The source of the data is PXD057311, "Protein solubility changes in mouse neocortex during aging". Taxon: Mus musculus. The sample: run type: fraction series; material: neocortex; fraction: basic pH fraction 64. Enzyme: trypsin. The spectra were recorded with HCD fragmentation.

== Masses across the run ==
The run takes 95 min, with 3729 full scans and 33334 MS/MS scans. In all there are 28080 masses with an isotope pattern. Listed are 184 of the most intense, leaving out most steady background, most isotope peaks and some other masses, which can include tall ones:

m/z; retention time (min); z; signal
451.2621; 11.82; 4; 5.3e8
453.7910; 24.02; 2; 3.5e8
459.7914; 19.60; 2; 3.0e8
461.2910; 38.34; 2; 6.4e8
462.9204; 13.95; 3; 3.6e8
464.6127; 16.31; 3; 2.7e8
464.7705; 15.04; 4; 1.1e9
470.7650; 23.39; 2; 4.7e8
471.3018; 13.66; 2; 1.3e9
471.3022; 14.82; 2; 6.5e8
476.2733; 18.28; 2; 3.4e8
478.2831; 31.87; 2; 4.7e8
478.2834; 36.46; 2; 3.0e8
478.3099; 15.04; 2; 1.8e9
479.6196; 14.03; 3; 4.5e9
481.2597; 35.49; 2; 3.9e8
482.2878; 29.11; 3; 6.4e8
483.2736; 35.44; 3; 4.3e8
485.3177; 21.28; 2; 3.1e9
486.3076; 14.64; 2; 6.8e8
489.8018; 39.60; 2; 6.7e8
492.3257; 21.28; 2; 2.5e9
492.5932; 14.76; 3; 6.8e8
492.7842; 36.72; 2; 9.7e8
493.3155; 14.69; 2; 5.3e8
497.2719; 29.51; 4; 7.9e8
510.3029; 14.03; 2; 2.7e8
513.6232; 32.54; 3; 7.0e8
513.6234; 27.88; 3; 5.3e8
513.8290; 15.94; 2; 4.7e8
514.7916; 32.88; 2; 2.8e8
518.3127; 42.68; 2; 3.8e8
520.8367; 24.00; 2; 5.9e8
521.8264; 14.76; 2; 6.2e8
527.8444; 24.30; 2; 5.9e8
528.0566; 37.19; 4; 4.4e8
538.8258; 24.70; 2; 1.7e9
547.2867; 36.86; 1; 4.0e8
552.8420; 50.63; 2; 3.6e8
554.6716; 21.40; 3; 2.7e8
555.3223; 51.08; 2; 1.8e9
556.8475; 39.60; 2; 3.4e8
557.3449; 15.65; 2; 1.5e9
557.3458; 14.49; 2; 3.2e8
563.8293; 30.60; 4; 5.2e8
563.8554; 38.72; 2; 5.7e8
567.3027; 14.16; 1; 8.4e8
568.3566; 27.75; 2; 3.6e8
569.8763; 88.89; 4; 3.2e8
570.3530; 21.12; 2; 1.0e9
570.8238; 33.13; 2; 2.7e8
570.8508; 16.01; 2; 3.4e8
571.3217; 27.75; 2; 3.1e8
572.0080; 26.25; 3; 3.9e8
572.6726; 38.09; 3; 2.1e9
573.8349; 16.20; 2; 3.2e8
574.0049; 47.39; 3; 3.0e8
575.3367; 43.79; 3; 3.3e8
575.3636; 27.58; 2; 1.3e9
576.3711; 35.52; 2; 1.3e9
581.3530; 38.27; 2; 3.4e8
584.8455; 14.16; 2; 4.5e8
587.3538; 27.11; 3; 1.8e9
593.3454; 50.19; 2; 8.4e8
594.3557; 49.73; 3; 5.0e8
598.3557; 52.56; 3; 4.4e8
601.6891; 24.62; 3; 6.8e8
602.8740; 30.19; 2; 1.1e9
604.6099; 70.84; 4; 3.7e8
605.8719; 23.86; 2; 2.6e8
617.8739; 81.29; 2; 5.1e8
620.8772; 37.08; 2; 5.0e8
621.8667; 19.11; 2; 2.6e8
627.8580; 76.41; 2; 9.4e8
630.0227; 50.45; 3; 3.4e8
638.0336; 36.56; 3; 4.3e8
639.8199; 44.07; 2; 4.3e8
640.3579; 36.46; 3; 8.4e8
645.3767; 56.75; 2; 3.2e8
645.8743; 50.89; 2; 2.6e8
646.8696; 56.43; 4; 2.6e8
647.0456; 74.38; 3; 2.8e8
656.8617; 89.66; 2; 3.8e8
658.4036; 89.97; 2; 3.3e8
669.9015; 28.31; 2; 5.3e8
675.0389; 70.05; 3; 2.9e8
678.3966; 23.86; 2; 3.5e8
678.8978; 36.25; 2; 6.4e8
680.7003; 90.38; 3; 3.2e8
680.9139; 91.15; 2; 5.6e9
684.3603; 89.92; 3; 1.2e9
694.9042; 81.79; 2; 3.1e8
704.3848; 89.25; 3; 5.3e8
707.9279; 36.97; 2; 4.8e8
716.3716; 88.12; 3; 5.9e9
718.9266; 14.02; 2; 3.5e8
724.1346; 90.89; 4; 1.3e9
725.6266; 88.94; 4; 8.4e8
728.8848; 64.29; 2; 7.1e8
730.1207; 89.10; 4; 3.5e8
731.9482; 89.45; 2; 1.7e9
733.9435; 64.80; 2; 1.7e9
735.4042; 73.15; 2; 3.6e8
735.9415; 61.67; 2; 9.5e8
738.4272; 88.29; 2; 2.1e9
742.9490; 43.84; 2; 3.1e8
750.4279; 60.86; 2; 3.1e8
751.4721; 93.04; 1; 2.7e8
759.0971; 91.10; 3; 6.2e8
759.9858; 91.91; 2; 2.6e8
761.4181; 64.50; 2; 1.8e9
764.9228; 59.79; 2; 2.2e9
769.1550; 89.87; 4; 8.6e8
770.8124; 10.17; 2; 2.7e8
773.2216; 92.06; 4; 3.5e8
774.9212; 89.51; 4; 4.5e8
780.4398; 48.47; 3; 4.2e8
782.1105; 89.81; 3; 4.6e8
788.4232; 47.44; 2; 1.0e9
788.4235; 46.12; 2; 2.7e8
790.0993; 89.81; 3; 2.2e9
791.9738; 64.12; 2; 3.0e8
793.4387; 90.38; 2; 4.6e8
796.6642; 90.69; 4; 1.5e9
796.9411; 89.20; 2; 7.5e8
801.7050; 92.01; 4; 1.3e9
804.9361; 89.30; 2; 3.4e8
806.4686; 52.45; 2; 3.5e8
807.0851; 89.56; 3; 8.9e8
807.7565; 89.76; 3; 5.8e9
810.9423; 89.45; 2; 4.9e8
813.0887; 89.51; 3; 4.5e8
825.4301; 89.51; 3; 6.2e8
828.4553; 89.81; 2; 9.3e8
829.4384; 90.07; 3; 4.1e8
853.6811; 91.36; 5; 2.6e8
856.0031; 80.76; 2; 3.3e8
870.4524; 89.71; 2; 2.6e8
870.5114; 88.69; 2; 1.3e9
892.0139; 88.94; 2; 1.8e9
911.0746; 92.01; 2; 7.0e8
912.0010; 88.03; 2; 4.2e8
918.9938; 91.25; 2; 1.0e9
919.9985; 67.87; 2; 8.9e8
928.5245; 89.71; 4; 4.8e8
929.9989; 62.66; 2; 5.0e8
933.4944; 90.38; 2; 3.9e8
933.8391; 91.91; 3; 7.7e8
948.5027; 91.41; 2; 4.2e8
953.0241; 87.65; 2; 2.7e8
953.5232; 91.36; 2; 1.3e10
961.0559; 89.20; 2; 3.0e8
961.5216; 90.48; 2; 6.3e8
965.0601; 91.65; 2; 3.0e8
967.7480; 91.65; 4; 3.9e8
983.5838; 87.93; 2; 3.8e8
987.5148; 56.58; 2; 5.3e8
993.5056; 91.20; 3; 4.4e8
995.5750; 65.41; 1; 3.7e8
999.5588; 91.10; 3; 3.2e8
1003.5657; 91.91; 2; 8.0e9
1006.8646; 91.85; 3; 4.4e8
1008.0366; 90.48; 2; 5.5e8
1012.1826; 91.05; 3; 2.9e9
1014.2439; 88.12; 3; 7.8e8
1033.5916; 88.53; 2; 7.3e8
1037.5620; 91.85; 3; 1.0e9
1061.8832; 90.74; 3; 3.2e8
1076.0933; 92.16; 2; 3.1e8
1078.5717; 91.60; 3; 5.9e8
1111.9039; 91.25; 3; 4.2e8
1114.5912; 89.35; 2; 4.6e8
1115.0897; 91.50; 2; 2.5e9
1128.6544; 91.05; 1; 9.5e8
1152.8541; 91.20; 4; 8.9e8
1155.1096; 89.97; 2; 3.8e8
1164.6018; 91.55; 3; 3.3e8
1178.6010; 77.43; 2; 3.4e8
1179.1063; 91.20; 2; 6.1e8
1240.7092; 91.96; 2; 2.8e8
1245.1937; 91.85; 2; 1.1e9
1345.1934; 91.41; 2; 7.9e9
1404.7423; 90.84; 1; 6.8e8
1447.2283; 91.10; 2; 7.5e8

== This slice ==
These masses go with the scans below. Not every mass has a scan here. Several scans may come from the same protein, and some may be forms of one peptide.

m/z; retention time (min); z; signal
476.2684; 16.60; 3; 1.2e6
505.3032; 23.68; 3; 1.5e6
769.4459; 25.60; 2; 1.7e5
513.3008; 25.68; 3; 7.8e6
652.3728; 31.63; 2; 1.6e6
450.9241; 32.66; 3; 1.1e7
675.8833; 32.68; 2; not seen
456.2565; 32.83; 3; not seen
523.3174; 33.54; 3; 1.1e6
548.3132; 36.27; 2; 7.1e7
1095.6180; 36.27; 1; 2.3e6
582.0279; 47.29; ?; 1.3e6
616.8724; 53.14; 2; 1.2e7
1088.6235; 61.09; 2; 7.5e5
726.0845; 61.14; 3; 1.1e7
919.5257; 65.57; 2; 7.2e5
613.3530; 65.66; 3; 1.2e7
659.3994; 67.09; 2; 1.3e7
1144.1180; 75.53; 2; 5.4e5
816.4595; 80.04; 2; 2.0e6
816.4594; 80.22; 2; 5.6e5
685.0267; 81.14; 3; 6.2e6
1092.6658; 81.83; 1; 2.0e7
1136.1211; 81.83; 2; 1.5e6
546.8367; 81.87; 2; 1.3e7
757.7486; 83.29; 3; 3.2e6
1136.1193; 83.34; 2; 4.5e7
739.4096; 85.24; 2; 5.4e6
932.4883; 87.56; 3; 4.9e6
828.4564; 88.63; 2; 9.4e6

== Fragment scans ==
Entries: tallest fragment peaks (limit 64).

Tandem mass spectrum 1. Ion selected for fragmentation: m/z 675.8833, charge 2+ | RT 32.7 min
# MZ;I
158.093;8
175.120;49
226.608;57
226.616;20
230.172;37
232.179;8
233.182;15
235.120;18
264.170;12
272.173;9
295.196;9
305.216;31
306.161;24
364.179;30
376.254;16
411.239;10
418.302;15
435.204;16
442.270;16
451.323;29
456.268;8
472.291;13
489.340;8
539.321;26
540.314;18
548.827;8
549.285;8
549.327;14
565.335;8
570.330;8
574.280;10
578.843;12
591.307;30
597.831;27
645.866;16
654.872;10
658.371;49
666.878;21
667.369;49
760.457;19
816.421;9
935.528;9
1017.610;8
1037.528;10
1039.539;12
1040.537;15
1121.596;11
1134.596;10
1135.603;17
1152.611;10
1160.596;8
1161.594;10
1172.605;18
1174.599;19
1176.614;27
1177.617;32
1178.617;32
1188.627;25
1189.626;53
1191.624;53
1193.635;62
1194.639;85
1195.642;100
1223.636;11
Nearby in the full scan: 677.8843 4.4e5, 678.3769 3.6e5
Ions assigned: [(175.120, "y1"), (306.161, "y2"), (435.204, "y3"), (591.307, "y4"), (418.302, "b1"), (760.457, "b4"), (158.093, "y1-NH3"), (574.280, "y4-NH3"), (666.878, "prec-H2O(2+)"), (667.369, "prec-NH3(2+)"), (305.216, "whole tag")]
Ranking:
1) [+304.2071]-IINDREMR	99%

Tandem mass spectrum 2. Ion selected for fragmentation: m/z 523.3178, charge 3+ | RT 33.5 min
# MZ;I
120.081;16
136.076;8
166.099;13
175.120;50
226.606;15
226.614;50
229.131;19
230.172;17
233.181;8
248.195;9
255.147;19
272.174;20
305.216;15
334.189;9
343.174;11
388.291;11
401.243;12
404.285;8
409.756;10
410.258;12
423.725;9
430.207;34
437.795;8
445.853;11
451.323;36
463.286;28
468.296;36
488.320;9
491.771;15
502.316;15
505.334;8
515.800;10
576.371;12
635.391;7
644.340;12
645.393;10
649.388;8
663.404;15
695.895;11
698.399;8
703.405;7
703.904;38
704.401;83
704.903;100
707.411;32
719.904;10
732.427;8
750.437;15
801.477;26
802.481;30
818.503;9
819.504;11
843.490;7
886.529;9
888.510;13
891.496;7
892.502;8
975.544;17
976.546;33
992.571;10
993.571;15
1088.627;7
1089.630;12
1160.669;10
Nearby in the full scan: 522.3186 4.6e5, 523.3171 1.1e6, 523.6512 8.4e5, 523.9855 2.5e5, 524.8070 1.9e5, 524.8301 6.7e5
Ions assigned: [(175.120, "y1"), (272.174, "y2"), (468.296, "y4"), (818.503, "y7"), (409.756, "y7(2+)"), (992.571, "y9"), (463.286, "b2"), (576.371, "b3"), (663.404, "b4"), (750.437, "b5"), (255.147, "y2-NH3"), (801.477, "y7-NH3"), (401.243, "y7-NH3(2+)"), (888.510, "y8-NH3"), (975.544, "y9-NH3"), (1088.627, "y10-NH3"), (645.393, "b4-H2O"), (732.427, "b5-H2O"), (305.216, "whole tag")]
Ranking:
1) [+304.2071]-SAISSPPRPVPR	99%

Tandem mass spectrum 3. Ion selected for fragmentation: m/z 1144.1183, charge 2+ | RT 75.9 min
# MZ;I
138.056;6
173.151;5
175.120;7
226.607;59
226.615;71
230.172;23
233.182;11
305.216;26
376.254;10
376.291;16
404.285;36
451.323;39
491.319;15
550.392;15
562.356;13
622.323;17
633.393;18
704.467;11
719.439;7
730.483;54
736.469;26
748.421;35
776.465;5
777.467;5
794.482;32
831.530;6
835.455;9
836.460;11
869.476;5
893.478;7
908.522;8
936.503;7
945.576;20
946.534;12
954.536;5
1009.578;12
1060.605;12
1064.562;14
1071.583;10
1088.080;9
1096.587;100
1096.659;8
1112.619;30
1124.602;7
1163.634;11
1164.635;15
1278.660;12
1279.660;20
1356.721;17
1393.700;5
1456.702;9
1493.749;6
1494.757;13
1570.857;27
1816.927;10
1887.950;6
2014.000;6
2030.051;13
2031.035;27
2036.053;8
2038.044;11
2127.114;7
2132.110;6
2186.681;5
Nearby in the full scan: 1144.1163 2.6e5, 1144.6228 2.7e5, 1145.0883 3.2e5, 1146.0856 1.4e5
Ions assigned: [(451.323, "y1"), (550.392, "y2"), (794.482, "y4"), (1009.578, "y7"), (1124.602, "y8"), (404.285, "b1"), (491.319, "b2"), (562.356, "b3"), (633.393, "b4"), (748.421, "b5"), (835.455, "b6"), (936.503, "b7"), (1064.562, "b8"), (1163.634, "b9"), (1278.660, "b10"), (1493.749, "b13"), (730.483, "y4-CH4SO"), (831.530, "y5-CH4SO"), (945.576, "y7-CH4SO"), (1060.605, "y8-CH4SO"), (376.291, "a1"), (305.216, "whole tag"), (1164.635, "b9 iso1")]
Ranking:
1) [+304.2071]-VSAADSTQVDGGTPM[+15.9949]VK[+304.2071]	99%

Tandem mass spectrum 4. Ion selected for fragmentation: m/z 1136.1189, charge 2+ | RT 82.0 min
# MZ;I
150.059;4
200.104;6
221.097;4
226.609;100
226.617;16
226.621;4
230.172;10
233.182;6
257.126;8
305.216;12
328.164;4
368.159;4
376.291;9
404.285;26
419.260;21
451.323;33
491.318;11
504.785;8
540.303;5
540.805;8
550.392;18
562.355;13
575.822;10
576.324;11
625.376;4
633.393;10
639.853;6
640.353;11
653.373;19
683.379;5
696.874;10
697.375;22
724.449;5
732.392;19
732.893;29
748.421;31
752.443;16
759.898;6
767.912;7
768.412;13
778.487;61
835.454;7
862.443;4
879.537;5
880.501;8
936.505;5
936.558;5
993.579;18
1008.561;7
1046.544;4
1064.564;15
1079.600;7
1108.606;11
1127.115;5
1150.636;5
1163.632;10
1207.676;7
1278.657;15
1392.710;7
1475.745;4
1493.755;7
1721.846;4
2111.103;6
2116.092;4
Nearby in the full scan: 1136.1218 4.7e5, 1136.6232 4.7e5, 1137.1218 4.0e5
Compared with scan 3, this peptide measures about 16.00 Da lighter. Recurring here: that scan's b6, b7, b8, b9, b10, b13, y1 and y2. Moved by the same mass: scan 3's y4 to 778.487, y7 to 993.579, y8 to 1108.606.
Ions assigned: [(451.323, "y1"), (550.392, "y2"), (778.487, "y4"), (879.537, "y5"), (936.558, "y6"), (993.579, "y7"), (1108.606, "y8"), (1207.676, "y9"), (404.285, "b1"), (491.318, "b2"), (562.355, "b3"), (633.393, "b4"), (748.421, "b5"), (835.454, "b6"), (936.505, "b7"), (1064.564, "b8"), (1163.632, "b9"), (1278.657, "b10"), (1392.710, "b12"), (1493.755, "b13"), (1721.846, "b15"), (1046.544, "b8-H2O"), (1475.745, "b13-H2O"), (376.291, "a1"), (1127.115, "prec-H2O(2+)"), (305.216, "whole tag")]
Ranking:
1) [+304.2071]-VSAADSTQVDGGTPMVK[+304.2071]	99%

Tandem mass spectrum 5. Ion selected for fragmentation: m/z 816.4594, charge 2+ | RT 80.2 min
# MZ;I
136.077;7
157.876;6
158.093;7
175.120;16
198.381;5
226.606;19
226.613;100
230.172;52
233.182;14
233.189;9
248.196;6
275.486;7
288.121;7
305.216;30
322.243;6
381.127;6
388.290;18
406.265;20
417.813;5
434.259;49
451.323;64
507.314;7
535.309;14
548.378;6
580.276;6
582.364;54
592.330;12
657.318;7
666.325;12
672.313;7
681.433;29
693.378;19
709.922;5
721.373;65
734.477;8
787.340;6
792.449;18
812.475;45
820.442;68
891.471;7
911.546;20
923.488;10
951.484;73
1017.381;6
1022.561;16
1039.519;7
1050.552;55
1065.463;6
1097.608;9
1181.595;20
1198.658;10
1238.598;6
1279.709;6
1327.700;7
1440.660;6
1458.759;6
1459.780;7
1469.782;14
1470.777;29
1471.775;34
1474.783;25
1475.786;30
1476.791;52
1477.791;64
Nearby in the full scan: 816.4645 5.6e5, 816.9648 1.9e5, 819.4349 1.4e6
Ions assigned: [(451.323, "y1"), (582.364, "y2"), (681.433, "y3"), (812.475, "y4"), (911.546, "y5"), (1097.608, "y7"), (1198.658, "y8"), (434.259, "b1"), (535.309, "b2"), (592.330, "b3"), (721.373, "b4"), (820.442, "b5"), (951.484, "b6"), (1050.552, "b7"), (1181.595, "b8"), (406.265, "a1"), (507.314, "a2"), (693.378, "a4"), (792.449, "a5"), (923.488, "a6"), (1022.561, "a7"), (288.121, "internal TGE"), (305.216, "whole tag")]
Ranking:
1) [+304.2071]-ETGEVMVMK[+304.2071]	99%

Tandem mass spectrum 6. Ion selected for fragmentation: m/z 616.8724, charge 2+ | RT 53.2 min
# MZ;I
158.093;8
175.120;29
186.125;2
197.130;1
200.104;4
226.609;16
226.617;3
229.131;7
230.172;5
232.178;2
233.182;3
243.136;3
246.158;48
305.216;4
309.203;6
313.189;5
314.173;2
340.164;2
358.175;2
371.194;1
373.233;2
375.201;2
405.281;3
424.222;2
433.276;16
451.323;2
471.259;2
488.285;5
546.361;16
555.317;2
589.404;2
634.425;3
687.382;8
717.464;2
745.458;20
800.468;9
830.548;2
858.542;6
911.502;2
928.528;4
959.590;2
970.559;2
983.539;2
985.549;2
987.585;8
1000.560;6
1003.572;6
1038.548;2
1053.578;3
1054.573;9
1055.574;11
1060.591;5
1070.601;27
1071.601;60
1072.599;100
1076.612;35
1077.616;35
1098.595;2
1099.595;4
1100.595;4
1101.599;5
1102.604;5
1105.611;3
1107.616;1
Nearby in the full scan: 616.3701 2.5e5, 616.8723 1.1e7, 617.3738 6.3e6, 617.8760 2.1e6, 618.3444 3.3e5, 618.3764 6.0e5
Ions assigned: [(175.120, "y1"), (246.158, "y2"), (375.201, "y3"), (488.285, "y4"), (687.382, "y6"), (800.468, "y7"), (433.276, "b1"), (546.361, "b2"), (745.458, "b4"), (858.542, "b5"), (987.585, "b6"), (158.093, "y1-NH3"), (229.131, "y2-NH3"), (358.175, "y3-NH3"), (471.259, "y4-NH3"), (970.559, "b6-NH3"), (405.281, "a1"), (589.404, "a3"), (717.464, "a4"), (830.548, "a5"), (959.590, "a6"), (313.189, "internal LAQ"), (314.173, "internal LEA"), (371.194, "internal QLE"), (305.216, "whole tag")]
Ranking:
1) [+304.2071]-QLAQLEAR	99%

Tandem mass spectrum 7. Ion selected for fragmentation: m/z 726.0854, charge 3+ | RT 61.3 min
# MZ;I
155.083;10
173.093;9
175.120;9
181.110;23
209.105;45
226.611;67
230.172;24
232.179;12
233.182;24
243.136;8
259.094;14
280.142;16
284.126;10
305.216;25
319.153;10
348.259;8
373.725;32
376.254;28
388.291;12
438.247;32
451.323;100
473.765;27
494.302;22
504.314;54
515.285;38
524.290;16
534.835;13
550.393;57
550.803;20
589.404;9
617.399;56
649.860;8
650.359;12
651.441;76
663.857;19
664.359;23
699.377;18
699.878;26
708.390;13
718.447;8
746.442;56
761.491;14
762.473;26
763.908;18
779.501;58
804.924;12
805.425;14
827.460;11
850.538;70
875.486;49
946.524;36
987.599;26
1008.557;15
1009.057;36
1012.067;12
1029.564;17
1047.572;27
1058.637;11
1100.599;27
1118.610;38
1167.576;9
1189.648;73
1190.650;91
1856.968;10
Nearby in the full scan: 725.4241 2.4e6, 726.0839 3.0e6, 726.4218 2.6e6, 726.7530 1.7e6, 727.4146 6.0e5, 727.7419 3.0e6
Ions assigned: [(451.323, "y1"), (550.393, "y2"), (651.441, "y3"), (779.501, "y4"), (850.538, "y5"), (987.599, "y6"), (494.302, "y6(2+)"), (1058.637, "y7"), (376.254, "b1"), (504.314, "b2"), (617.399, "b3"), (746.442, "b4"), (875.486, "b5"), (946.524, "b6"), (1047.572, "b7"), (1118.610, "b8"), (1189.648, "b9"), (663.857, "b10(2+)"), (699.377, "b11(2+)"), (761.491, "y4-H2O"), (762.473, "y4-NH3"), (1029.564, "b7-H2O"), (1100.599, "b8-H2O"), (804.924, "b13-H2O(2+)"), (348.259, "a1"), (589.404, "a3"), (718.447, "a4"), (155.083, "internal AT-H2O"), (173.093, "internal AT"), (181.110, "internal AH-CO"), (209.105, "internal AH"), (243.136, "internal LE"), (259.094, "internal EE"), (280.142, "internal AAH"), (305.216, "whole tag"), (664.359, "b10(2+) iso1"), (699.878, "b11(2+) iso1"), (805.425, "b13-H2O(2+) iso1"), (1190.650, "b9 iso1")]
Ranking:
1) [+304.2071]-AQLEEATAAHAQTVK[+304.2071]	99%

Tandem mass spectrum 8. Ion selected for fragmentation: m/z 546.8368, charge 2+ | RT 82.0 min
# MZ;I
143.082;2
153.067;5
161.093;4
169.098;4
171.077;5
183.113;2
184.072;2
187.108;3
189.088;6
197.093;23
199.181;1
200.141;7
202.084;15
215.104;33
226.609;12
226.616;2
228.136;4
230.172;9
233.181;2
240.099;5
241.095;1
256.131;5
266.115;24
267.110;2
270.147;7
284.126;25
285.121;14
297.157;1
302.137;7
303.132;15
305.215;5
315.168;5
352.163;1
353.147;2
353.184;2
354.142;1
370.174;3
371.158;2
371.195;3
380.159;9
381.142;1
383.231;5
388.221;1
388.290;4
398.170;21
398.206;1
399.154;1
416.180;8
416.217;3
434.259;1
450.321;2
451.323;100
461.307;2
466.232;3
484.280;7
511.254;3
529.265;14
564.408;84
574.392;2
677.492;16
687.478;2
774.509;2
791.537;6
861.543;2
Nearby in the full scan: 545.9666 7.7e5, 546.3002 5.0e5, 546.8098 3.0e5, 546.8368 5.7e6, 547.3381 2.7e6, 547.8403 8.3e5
Ions assigned: [(451.323, "y1"), (564.408, "y2"), (677.492, "y3"), (791.537, "y4"), (215.104, "b2"), (302.137, "b3"), (416.180, "b4"), (529.265, "b5"), (774.509, "y4-NH3"), (861.543, "y5-NH3"), (197.093, "b2-H2O"), (284.126, "b3-H2O"), (398.170, "b4-H2O"), (399.154, "b4-NH3"), (511.254, "b5-H2O"), (187.108, "a2"), (161.093, "internal TS-CO"), (171.077, "internal TS-H2O"), (184.072, "internal SN-H2O"), (189.088, "internal TS"), (200.141, "internal NL-CO"), (202.084, "internal SN"), (228.136, "internal NL"), (285.121, "internal TSN-H2O"), (297.157, "internal SNL-H2O"), (303.132, "internal TSN"), (315.168, "internal SNL"), (416.217, "internal TSNL"), (305.215, "whole tag")]
Ranking:
1) [+42.0106]-ATSNLLK[+304.2071]	99%

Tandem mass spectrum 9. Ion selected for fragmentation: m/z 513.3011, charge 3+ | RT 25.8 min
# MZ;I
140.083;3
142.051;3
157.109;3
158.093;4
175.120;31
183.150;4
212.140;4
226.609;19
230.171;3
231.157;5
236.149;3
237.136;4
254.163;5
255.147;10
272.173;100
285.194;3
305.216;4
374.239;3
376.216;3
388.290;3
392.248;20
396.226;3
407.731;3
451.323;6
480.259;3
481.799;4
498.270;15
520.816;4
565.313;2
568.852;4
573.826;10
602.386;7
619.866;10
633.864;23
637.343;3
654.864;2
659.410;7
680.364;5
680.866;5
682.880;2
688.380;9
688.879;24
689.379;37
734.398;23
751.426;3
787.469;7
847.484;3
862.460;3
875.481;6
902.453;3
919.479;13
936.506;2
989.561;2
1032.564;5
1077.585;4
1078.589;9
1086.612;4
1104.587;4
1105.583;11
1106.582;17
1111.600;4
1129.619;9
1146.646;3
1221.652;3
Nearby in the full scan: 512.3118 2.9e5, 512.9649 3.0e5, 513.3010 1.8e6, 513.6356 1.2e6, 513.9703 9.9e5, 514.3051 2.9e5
Ions assigned: [(175.120, "y1"), (272.173, "y2"), (498.270, "y4"), (751.426, "y6"), (376.216, "y6(2+)"), (936.506, "y8"), (1146.646, "y10"), (573.826, "y10(2+)"), (392.248, "b1"), (602.386, "b3"), (659.410, "b4"), (787.469, "b5"), (520.816, "b7(2+)"), (633.864, "b9(2+)"), (157.109, "y1-H2O"), (158.093, "y1-NH3"), (254.163, "y2-H2O"), (255.147, "y2-NH3"), (480.259, "y4-H2O"), (637.343, "y5-NH3"), (734.398, "y6-NH3"), (862.460, "y7-NH3"), (919.479, "y8-NH3"), (1032.564, "y9-NH3"), (1129.619, "y10-NH3"), (565.313, "y10-NH3(2+)"), (396.226, "internal PLGQ"), (305.216, "whole tag")]
Ranking:
1) [+304.2071]-SPLGQPRPEPR	99%

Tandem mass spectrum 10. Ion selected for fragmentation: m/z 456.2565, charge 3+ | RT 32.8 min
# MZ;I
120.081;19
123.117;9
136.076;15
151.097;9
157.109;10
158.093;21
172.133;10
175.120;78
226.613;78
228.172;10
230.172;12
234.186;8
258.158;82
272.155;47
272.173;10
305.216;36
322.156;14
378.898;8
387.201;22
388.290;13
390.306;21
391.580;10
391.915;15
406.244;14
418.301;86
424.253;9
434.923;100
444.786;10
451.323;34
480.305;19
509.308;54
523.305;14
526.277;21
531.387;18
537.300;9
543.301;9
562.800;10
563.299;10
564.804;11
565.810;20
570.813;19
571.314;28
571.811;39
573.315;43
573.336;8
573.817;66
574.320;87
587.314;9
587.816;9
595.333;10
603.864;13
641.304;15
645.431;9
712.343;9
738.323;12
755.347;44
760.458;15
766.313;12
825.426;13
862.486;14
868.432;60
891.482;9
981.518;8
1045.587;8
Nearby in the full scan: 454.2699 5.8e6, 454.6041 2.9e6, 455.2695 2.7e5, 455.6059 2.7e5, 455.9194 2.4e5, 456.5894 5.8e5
Relative to scan 1, the neutral mass is about 16.00 Da heavier. Recurring here: scan 1's b1, b4 and y1. Moved by the same mass: that scan's y2 to 322.156.
Ions assigned: [(175.120, "y1"), (322.156, "y2"), (418.301, "b1"), (531.387, "b2"), (645.431, "b3"), (760.458, "b4"), (523.305, "b6(2+)"), (157.109, "y1-H2O"), (158.093, "y1-NH3"), (258.158, "y2-CH4SO"), (387.201, "y3-CH4SO"), (543.301, "y4-CH4SO"), (587.816, "b7-H2O(2+)"), (390.306, "a1"), (434.923, "prec-CH4SO(3+)"), (305.216, "whole tag")]
Ranking:
1) [+304.2071]-IINDREM[+15.9949]R	99%

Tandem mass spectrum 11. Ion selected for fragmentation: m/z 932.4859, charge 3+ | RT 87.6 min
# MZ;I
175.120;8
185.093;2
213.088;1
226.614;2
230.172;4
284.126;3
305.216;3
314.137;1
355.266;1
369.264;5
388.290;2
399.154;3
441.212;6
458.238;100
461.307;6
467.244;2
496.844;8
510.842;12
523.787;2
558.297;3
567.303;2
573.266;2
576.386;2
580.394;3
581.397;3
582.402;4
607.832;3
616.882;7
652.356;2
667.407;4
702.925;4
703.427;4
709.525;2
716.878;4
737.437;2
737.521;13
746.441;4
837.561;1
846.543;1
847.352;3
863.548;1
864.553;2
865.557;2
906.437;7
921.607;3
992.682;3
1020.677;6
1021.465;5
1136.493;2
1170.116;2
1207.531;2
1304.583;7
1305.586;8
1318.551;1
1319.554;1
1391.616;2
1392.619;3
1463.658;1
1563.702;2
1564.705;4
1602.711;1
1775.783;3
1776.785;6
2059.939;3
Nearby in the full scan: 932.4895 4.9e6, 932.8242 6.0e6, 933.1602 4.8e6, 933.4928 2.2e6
Ions assigned: [(175.120, "y1"), (458.238, "y4"), (573.266, "y5"), (906.437, "y8"), (1021.465, "y9"), (1136.493, "y10"), (1207.531, "y11"), (1304.583, "y12"), (1391.616, "y13"), (1563.702, "y15"), (1775.783, "y17"), (737.521, "b1"), (369.264, "b1(2+)"), (921.607, "b3"), (461.307, "b3(2+)"), (1020.677, "b4"), (510.842, "b4(2+)"), (616.882, "b6(2+)"), (667.407, "b7(2+)"), (702.925, "b8(2+)"), (746.441, "b9(2+)"), (441.212, "y4-NH3"), (737.437, "b9-H2O(2+)"), (709.525, "a1"), (992.682, "a4"), (185.093, "internal PS"), (213.088, "internal PD"), (284.126, "internal PAD"), (314.137, "internal PDT"), (399.154, "internal PADD"), (305.216, "whole tag"), (703.427, "b8(2+) iso1"), (1305.586, "y12 iso1"), (1392.619, "y13 iso1"), (1564.705, "y15 iso1")]
Ranking:
1) [+304.2071]-K[+304.2071]PSVPDTASPADDSFVDPGER	99%

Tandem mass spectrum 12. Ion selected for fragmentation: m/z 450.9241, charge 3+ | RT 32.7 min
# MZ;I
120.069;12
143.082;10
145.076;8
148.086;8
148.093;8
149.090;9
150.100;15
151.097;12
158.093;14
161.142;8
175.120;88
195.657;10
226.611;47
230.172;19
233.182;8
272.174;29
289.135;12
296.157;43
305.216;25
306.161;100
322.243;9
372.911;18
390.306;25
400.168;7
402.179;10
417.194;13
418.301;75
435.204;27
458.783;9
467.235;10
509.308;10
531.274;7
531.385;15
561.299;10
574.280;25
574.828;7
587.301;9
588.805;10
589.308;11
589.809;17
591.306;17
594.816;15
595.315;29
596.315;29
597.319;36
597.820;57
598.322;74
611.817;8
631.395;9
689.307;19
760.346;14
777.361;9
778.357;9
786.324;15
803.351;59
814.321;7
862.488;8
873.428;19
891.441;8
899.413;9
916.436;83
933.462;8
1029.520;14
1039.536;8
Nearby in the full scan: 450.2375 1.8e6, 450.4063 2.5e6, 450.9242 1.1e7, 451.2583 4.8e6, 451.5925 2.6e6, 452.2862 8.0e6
The same neutral mass as scan 1, in a different charge state and at about the same time. Recurring here: scan 1's b1, y1, y2, y3 and y4.
Ions assigned: [(175.120, "y1"), (306.161, "y2"), (435.204, "y3"), (591.306, "y4"), (296.157, "y4(2+)"), (933.462, "y7"), (467.235, "y7(2+)"), (418.301, "b1"), (531.385, "b2"), (458.783, "b5(2+)"), (158.093, "y1-NH3"), (289.135, "y2-NH3"), (417.194, "y3-H2O"), (574.280, "y4-NH3"), (689.307, "y5-NH3"), (803.351, "y6-NH3"), (402.179, "y6-NH3(2+)"), (916.436, "y7-NH3"), (390.306, "a1"), (305.216, "whole tag")]
Ranking:
1) [+304.2071]-IINDREMR	99%

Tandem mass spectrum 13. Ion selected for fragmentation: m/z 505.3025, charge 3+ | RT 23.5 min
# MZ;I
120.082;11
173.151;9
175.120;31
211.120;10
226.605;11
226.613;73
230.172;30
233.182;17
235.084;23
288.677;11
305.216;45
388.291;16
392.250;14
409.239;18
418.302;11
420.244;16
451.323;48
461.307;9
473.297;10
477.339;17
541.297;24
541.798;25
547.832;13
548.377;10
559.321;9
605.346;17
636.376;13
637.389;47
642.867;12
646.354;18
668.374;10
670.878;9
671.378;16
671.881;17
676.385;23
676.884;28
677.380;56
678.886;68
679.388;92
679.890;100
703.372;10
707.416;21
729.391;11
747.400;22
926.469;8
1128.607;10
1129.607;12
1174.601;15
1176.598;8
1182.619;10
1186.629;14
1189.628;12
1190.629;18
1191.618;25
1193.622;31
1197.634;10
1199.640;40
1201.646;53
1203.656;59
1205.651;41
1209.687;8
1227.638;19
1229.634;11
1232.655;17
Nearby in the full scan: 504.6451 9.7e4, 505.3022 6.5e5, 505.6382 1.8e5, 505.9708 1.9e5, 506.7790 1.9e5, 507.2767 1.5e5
Ions assigned: [(451.323, "y1"), (637.389, "y3"), (547.832, "y7(2+)"), (420.244, "b1"), (288.677, "b2(2+)"), (559.321, "b2-NH3"), (646.354, "b3-NH3"), (747.400, "b4-NH3"), (392.250, "a1"), (305.216, "whole tag")]
Ranking:
1) [+304.2071]-DRSTLGEK[+304.2071]	90%

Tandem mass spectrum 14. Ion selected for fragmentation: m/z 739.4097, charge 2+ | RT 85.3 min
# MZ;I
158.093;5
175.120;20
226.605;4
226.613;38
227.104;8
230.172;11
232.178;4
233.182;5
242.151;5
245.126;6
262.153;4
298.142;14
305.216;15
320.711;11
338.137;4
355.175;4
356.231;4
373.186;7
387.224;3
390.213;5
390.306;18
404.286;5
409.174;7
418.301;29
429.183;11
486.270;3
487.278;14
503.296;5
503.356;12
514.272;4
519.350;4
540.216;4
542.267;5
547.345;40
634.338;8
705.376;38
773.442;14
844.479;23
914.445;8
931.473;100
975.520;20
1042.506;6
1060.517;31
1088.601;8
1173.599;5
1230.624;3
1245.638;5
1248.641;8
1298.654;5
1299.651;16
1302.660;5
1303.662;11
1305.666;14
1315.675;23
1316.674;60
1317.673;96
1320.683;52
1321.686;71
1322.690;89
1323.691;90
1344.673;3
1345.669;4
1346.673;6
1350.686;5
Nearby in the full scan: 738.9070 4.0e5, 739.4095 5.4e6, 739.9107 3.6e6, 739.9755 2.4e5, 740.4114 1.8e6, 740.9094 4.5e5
Ions assigned: [(175.120, "y1"), (262.153, "y2"), (390.213, "y3"), (503.296, "y4"), (634.338, "y5"), (705.376, "y6"), (931.473, "y8"), (1060.517, "y9"), (418.301, "b1"), (547.345, "b2"), (773.442, "b4"), (844.479, "b5"), (975.520, "b6"), (1088.601, "b7"), (158.093, "y1-NH3"), (245.126, "y2-NH3"), (373.186, "y3-NH3"), (486.270, "y4-NH3"), (914.445, "y8-NH3"), (1042.506, "y9-H2O"), (390.306, "a1"), (519.350, "a2"), (298.142, "internal PEA"), (429.183, "internal PEAM"), (542.267, "internal PEAML"), (305.216, "whole tag")]
Ranking:
1) [+304.2071]-IEPEAMLQSR	99%

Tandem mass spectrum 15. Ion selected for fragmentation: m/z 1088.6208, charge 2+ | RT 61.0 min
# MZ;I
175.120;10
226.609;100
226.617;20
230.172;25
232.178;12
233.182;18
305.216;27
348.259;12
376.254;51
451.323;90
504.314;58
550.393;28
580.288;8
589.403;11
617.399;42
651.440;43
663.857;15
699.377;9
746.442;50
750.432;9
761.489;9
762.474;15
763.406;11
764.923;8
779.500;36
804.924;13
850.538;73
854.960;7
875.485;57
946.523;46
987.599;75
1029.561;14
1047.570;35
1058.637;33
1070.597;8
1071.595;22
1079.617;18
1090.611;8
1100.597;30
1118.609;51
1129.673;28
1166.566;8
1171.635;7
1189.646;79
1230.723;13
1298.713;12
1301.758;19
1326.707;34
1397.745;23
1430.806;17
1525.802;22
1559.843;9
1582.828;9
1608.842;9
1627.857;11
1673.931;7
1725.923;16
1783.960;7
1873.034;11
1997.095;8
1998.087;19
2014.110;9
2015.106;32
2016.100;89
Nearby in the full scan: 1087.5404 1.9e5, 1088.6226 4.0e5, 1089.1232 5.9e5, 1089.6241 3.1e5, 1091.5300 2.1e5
The same neutral mass as scan 7, at another charge and at about the same time. Recurring here: scan 7's b11(2+), y1, y2, y3, y4, y5, y6 and y7.
Ions assigned: [(451.323, "y1"), (550.393, "y2"), (651.440, "y3"), (779.500, "y4"), (850.538, "y5"), (987.599, "y6"), (1058.637, "y7"), (1129.673, "y8"), (1230.723, "y9"), (1301.758, "y10"), (1430.806, "y11"), (1559.843, "y12"), (376.254, "b1"), (504.314, "b2"), (617.399, "b3"), (746.442, "b4"), (875.485, "b5"), (946.523, "b6"), (1047.570, "b7"), (1118.609, "b8"), (1189.646, "b9"), (1326.707, "b10"), (663.857, "b10(2+)"), (1397.745, "b11"), (699.377, "b11(2+)"), (1525.802, "b12"), (763.406, "b12(2+)"), (1725.923, "b14"), (761.489, "y4-H2O"), (762.474, "y4-NH3"), (1783.960, "y14-NH3"), (1029.561, "b7-H2O"), (1100.597, "b8-H2O"), (1171.635, "b9-H2O"), (1608.842, "b13-H2O"), (804.924, "b13-H2O(2+)"), (348.259, "a1"), (589.403, "a3"), (1090.611, "a8"), (1298.713, "a10"), (1079.617, "prec-H2O(2+)"), (305.216, "whole tag")]
Ranking:
1) [+304.2071]-AQLEEATAAHAQTVK[+304.2071]	99%

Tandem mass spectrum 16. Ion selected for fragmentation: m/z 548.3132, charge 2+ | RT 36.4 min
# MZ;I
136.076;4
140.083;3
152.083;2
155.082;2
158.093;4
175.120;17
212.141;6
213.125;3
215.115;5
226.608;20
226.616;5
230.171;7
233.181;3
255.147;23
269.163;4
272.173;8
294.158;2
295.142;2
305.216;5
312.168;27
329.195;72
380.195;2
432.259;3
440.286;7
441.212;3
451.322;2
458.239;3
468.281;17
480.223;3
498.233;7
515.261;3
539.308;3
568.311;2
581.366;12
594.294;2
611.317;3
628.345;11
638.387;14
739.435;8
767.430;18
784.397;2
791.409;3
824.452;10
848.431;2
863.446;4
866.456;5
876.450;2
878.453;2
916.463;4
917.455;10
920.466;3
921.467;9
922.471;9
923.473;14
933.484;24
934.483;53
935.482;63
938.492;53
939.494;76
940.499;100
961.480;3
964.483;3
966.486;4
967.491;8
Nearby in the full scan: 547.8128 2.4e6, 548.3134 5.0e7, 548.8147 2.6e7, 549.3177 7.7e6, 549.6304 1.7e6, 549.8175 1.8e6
Ions assigned: [(175.120, "y1"), (272.173, "y2"), (329.195, "y3"), (458.239, "y4"), (515.261, "y5"), (628.345, "y6"), (468.281, "b1"), (581.366, "b2"), (638.387, "b3"), (767.430, "b4"), (824.452, "b5"), (158.093, "y1-NH3"), (255.147, "y2-NH3"), (312.168, "y3-NH3"), (441.212, "y4-NH3"), (498.233, "y5-NH3"), (611.317, "y6-NH3"), (440.286, "a1"), (739.435, "a4"), (539.308, "prec-H2O(2+)"), (136.076, "immonium Y"), (305.216, "whole tag")]
Ranking:
1) [+304.2071]-YLGEGPR	99%

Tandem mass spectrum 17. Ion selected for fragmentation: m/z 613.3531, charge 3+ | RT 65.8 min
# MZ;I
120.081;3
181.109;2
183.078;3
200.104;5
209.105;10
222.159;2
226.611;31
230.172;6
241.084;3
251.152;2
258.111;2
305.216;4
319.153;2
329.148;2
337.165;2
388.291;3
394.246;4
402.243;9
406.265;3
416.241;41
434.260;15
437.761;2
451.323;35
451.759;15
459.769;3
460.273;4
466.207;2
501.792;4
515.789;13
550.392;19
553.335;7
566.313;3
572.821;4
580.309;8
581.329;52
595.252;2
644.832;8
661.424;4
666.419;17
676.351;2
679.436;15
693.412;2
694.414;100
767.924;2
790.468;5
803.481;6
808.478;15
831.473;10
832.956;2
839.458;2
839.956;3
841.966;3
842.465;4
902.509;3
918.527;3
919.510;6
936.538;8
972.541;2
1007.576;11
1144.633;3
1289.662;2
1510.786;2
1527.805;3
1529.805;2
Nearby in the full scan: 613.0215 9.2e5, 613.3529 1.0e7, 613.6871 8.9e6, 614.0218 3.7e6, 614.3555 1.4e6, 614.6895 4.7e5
Ions assigned: [(451.323, "y1"), (550.392, "y2"), (679.436, "y3"), (808.478, "y4"), (936.538, "y5"), (1007.576, "y6"), (1144.633, "y7"), (572.821, "y7(2+)"), (434.260, "b1"), (581.329, "b2"), (694.414, "b3"), (831.473, "b4"), (416.241, "b4(2+)"), (902.509, "b5"), (451.759, "b5(2+)"), (515.789, "b6(2+)"), (580.309, "b7(2+)"), (644.832, "b8(2+)"), (661.424, "y3-H2O"), (790.468, "y4-H2O"), (918.527, "y5-H2O"), (919.510, "y5-NH3"), (459.769, "y5-H2O(2+)"), (406.265, "a1"), (553.335, "a2"), (666.419, "a3"), (803.481, "a4"), (181.109, "internal HA-CO"), (200.104, "internal AQ"), (209.105, "internal HA"), (251.152, "internal LH"), (258.111, "internal QE"), (329.148, "internal AQE"), (337.165, "internal HAQ"), (466.207, "internal HAQE"), (120.081, "immonium F"), (305.216, "whole tag")]
Ranking:
1) [+304.2071]-EFLHAQEEVK[+304.2071]	99%

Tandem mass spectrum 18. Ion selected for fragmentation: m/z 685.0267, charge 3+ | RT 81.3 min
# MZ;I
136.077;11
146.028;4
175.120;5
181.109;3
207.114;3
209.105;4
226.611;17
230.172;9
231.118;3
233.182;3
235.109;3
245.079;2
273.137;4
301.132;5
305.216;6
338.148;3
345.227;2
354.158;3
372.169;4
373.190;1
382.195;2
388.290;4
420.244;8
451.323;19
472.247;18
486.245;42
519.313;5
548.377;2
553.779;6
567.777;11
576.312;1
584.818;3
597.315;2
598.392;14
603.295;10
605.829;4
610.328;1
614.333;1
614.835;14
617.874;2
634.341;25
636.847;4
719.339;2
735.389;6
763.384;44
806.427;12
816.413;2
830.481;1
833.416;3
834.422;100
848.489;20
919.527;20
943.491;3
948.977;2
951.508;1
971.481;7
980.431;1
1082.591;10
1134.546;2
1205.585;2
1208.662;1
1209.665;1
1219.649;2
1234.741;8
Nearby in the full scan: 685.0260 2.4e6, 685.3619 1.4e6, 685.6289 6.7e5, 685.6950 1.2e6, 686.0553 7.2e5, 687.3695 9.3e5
Ions assigned: [(451.323, "y1"), (598.392, "y2"), (848.489, "y4"), (919.527, "y5"), (1082.591, "y6"), (1219.649, "y7"), (610.328, "y7(2+)"), (420.244, "b1"), (519.313, "b2"), (634.341, "b3"), (763.384, "b4"), (834.422, "b5"), (971.481, "b6"), (486.245, "b6(2+)"), (1134.546, "b7"), (567.777, "b7(2+)"), (1205.585, "b8"), (603.295, "b8(2+)"), (830.481, "y4-H2O"), (636.847, "y8-H2O(2+)"), (816.413, "b5-H2O"), (719.339, "b10-H2O(2+)"), (735.389, "a4"), (806.427, "a5"), (943.491, "a6"), (181.109, "internal AH-CO"), (207.114, "internal YA-CO"), (209.105, "internal AH"), (235.109, "internal YA"), (245.079, "internal DE"), (273.137, "internal HY-CO"), (301.132, "internal HY"), (338.148, "internal EAH"), (372.169, "internal AHY"), (136.077, "immonium Y"), (305.216, "whole tag")]
Ranking:
1) [+304.2071]-DVDEAHYAYSFK[+304.2071]	99%

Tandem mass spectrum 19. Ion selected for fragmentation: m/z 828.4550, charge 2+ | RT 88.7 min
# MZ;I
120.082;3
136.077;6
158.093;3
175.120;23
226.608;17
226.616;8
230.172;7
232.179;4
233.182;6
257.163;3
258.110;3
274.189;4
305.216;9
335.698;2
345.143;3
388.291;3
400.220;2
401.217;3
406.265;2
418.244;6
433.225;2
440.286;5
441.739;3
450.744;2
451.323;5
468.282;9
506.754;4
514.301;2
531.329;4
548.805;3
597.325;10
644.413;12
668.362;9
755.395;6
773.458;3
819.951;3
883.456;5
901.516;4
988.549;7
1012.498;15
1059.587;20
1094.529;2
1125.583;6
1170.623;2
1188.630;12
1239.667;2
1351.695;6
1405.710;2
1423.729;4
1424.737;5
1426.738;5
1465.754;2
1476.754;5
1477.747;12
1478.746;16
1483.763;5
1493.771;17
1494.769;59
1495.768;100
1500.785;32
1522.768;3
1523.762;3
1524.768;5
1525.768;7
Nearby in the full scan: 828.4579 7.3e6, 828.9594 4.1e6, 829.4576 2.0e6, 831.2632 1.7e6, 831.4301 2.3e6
Ions assigned: [(175.120, "y1"), (274.189, "y2"), (418.244, "y4"), (531.329, "y5"), (644.413, "y6"), (773.458, "y7"), (901.516, "y8"), (988.549, "y9"), (1059.587, "y10"), (1188.630, "y11"), (468.282, "b1"), (597.325, "b2"), (668.362, "b3"), (755.395, "b4"), (883.456, "b5"), (1012.498, "b6"), (1125.583, "b7"), (158.093, "y1-NH3"), (257.163, "y2-NH3"), (401.217, "y4-NH3"), (514.301, "y5-NH3"), (1170.623, "y11-H2O"), (440.286, "a1"), (345.143, "internal SQE"), (136.077, "immonium Y"), (305.216, "whole tag")]
Ranking:
1) [+304.2071]-YEASQELLGSVR	99%

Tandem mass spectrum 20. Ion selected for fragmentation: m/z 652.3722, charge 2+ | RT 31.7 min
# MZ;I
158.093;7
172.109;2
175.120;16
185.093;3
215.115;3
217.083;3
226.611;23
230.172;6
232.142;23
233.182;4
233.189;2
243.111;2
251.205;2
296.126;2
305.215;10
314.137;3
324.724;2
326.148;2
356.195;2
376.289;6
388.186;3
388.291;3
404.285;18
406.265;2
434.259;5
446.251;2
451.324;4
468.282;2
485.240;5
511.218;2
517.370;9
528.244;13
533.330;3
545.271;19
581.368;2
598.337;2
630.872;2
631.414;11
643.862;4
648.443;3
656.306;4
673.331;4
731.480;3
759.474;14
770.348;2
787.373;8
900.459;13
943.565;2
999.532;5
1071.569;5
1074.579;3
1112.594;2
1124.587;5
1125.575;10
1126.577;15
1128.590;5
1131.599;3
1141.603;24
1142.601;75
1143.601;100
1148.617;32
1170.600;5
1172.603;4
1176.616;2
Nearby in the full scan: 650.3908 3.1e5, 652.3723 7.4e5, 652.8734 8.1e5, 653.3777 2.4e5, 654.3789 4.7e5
Ions assigned: [(175.120, "y1"), (232.142, "y2"), (545.271, "y5"), (673.331, "y6"), (787.373, "y7"), (900.459, "y8"), (404.285, "b1"), (517.370, "b2"), (631.414, "b3"), (759.474, "b4"), (943.565, "b6"), (158.093, "y1-NH3"), (215.115, "y2-NH3"), (528.244, "y5-NH3"), (656.306, "y6-NH3"), (770.348, "y7-NH3"), (1112.594, "b8-NH3"), (376.289, "a1"), (731.480, "a4"), (643.862, "prec-NH3(2+)"), (296.126, "internal PSE-H2O"), (314.137, "internal PSE"), (356.195, "internal LNQ"), (305.215, "whole tag")]
Ranking:
1) [+304.2071]-VLNQPSEGR	99%

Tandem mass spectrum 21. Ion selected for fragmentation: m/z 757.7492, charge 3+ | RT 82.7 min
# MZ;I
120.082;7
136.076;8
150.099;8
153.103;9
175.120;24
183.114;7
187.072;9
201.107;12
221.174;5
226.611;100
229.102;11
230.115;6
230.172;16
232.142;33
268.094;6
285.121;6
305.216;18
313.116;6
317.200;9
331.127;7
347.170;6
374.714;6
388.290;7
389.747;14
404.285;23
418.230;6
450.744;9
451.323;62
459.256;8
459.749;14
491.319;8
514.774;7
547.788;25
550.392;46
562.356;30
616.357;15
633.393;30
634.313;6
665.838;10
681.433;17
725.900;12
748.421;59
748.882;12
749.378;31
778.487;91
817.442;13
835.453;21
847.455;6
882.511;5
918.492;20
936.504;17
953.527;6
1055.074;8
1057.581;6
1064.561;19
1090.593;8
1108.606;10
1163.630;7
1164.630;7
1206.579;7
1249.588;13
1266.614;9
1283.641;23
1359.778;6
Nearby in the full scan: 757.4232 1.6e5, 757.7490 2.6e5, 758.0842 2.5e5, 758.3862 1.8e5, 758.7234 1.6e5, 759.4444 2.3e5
Same neutral mass as scan 4, in a different charge state. The peaks in common include scan 4's b6, b7, b8, b9, y1, y2, y4 and y8.
Ions assigned: [(451.323, "y1"), (550.392, "y2"), (681.433, "y3"), (778.487, "y4"), (389.747, "y4(2+)"), (1108.606, "y8"), (404.285, "b1"), (491.319, "b2"), (562.356, "b3"), (633.393, "b4"), (748.421, "b5"), (835.453, "b6"), (936.504, "b7"), (1064.561, "b8"), (1163.630, "b9"), (1090.593, "y8-H2O"), (817.442, "b6-H2O"), (918.492, "b7-H2O"), (187.072, "internal AD"), (201.107, "internal PM-CO"), (229.102, "internal PM"), (230.115, "internal TQ"), (331.127, "internal DGGT"), (305.216, "whole tag"), (1164.630, "b9 iso1")]
Ranking:
1) [+304.2071]-VSAADSTQVDGGTPMVK[+304.2071]	99%

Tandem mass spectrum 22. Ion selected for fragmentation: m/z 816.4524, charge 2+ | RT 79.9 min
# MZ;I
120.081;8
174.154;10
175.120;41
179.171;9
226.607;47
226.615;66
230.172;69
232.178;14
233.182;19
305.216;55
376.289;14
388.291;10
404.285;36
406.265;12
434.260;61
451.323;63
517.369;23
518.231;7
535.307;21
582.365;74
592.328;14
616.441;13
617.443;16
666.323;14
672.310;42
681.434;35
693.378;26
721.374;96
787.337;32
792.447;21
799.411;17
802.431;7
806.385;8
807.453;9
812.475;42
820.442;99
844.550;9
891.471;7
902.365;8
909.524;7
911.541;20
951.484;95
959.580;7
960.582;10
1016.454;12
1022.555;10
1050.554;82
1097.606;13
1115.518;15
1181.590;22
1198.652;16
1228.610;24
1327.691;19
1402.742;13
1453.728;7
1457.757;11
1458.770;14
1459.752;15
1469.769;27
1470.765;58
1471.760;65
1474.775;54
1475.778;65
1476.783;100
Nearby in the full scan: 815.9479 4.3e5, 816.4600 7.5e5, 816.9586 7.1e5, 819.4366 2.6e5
The same precursor as scan 5 and at about the same time. The peaks in common include that scan's b8, y1, y2, y3, y4, y5, y7 and y8.
Ions assigned: [(451.323, "y1"), (582.365, "y2"), (681.434, "y3"), (812.475, "y4"), (911.541, "y5"), (1097.606, "y7"), (1198.652, "y8"), (434.260, "b1"), (535.307, "b2"), (592.328, "b3"), (721.374, "b4"), (820.442, "b5"), (951.484, "b6"), (1050.554, "b7"), (1181.590, "b8"), (802.431, "b5-H2O"), (406.265, "a1"), (693.378, "a4"), (792.447, "a5"), (1022.555, "a7"), (807.453, "prec-H2O(2+)"), (305.216, "whole tag")]
Ranking:
1) [+304.2071]-ETGEVMVMK[+304.2071]	90%

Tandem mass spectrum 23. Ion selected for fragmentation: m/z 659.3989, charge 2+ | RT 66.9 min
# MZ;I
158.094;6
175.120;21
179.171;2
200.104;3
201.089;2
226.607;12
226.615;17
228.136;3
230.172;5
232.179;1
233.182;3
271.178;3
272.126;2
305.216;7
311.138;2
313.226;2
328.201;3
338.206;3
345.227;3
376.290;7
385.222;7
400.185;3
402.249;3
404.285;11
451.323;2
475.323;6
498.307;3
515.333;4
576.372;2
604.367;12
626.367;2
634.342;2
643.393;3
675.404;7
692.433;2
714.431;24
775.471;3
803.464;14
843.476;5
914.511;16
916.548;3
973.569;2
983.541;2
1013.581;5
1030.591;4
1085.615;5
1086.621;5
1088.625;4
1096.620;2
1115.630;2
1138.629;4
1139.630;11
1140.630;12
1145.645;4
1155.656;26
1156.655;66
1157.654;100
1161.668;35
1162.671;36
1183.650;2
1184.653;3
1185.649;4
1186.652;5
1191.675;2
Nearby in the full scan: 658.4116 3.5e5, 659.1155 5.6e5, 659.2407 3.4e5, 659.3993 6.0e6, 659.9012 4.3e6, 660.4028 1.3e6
Ions assigned: [(175.120, "y1"), (345.227, "y3"), (402.249, "y4"), (515.333, "y5"), (643.393, "y6"), (714.431, "y7"), (843.476, "y8"), (914.511, "y9"), (404.285, "b1"), (475.323, "b2"), (604.367, "b3"), (675.404, "b4"), (803.464, "b5"), (916.548, "b6"), (973.569, "b7"), (1030.591, "b8"), (158.094, "y1-NH3"), (271.178, "y2-NH3"), (328.201, "y3-NH3"), (385.222, "y4-NH3"), (498.307, "y5-NH3"), (626.367, "y6-NH3"), (376.290, "a1"), (576.372, "a3"), (775.471, "a5"), (228.136, "internal LGG"), (272.126, "internal AEA"), (400.185, "internal AEAQ"), (305.216, "whole tag")]
Ranking:
1) [+304.2071]-VAEAQLGGLR	99%

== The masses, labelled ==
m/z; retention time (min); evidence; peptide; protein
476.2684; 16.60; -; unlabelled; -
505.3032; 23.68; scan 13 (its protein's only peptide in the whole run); [+304.2071]-DRSTLGEK[+304.2071]; Cfl2 (rests on one peptide)
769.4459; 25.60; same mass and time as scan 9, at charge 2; [+304.2071]-SPLGQPRPEPR; Ddn
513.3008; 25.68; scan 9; [+304.2071]-SPLGQPRPEPR; Ddn
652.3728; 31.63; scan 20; [+304.2071]-VLNQPSEGR; Ddn
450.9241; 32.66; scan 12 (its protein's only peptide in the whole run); [+304.2071]-IINDREMR; Arf6 (rests on one peptide)
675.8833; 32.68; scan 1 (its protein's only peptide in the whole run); [+304.2071]-IINDREMR; Arf6 (rests on one peptide)
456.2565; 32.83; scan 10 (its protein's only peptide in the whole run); [+304.2071]-IINDREM[+15.9949]R; Arf6 (rests on one peptide)
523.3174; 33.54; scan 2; [+304.2071]-SAISSPPRPVPR; Ddn
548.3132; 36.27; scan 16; [+304.2071]-YLGEGPR; Psmc4
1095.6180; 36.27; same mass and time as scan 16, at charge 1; [+304.2071]-YLGEGPR; Psmc4
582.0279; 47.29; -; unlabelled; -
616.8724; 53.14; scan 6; [+304.2071]-QLAQLEAR; Crocc
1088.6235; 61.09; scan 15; [+304.2071]-AQLEEATAAHAQTVK[+304.2071]; Crocc
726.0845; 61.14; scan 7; [+304.2071]-AQLEEATAAHAQTVK[+304.2071]; Crocc
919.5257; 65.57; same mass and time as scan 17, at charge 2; [+304.2071]-EFLHAQEEVK[+304.2071]; Psmc4
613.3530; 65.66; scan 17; [+304.2071]-EFLHAQEEVK[+304.2071]; Psmc4
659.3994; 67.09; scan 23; [+304.2071]-VAEAQLGGLR; Crocc
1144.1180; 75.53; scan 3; [+304.2071]-VSAADSTQVDGGTPM[+15.9949]VK[+304.2071]; Epb41l1
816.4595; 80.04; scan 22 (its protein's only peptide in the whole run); [+304.2071]-ETGEVMVMK[+304.2071]; Limk1 (rests on one peptide)
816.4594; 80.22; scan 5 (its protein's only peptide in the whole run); [+304.2071]-ETGEVMVMK[+304.2071]; Limk1 (rests on one peptide)
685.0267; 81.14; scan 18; [+304.2071]-DVDEAHYAYSFK[+304.2071]; Supt6h
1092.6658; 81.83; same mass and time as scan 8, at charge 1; [+42.0106]-ATSNLLK[+304.2071]; Cul5
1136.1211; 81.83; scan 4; [+304.2071]-VSAADSTQVDGGTPMVK[+304.2071]; Epb41l1
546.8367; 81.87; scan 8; [+42.0106]-ATSNLLK[+304.2071]; Cul5
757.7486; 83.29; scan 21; [+304.2071]-VSAADSTQVDGGTPMVK[+304.2071]; Epb41l1
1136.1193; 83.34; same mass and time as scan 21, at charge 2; [+304.2071]-VSAADSTQVDGGTPMVK[+304.2071]; Epb41l1
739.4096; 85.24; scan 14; [+304.2071]-IEPEAMLQSR; Epb41l1
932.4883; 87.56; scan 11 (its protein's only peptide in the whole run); [+304.2071]-K[+304.2071]PSVPDTASPADDSFVDPGER; Nck1 (rests on one peptide)
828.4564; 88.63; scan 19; [+304.2071]-YEASQELLGSVR; Crocc

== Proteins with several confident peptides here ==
- Scans 2, 9 and 20: 3 peptides of Dendrin (Ddn, Q80TS7). These scans cover residues 138-148, 350-361 and 519-527 of its 710 residues.
- Scans 3, 4, 14 and 21: 2 peptides of Erythrocyte membrane protein band 4.1 like 1 (Epb41l1, E9PV14). These scans cover residues 1387-1413 of its 1556 residues.
- Scans 6, 7, 15, 19 and 23: 4 peptides of Rootletin (Crocc, Q8CJ40). These scans cover residues 543-554, 920-927, 1123-1137 and 1429-1438 of its 2009 residues.
- Scans 16 and 17: 2 peptides of 26S proteasome regulatory subunit 6B (Psmc4, P54775). These scans cover residues 71-80 and 239-245 of its 418 residues.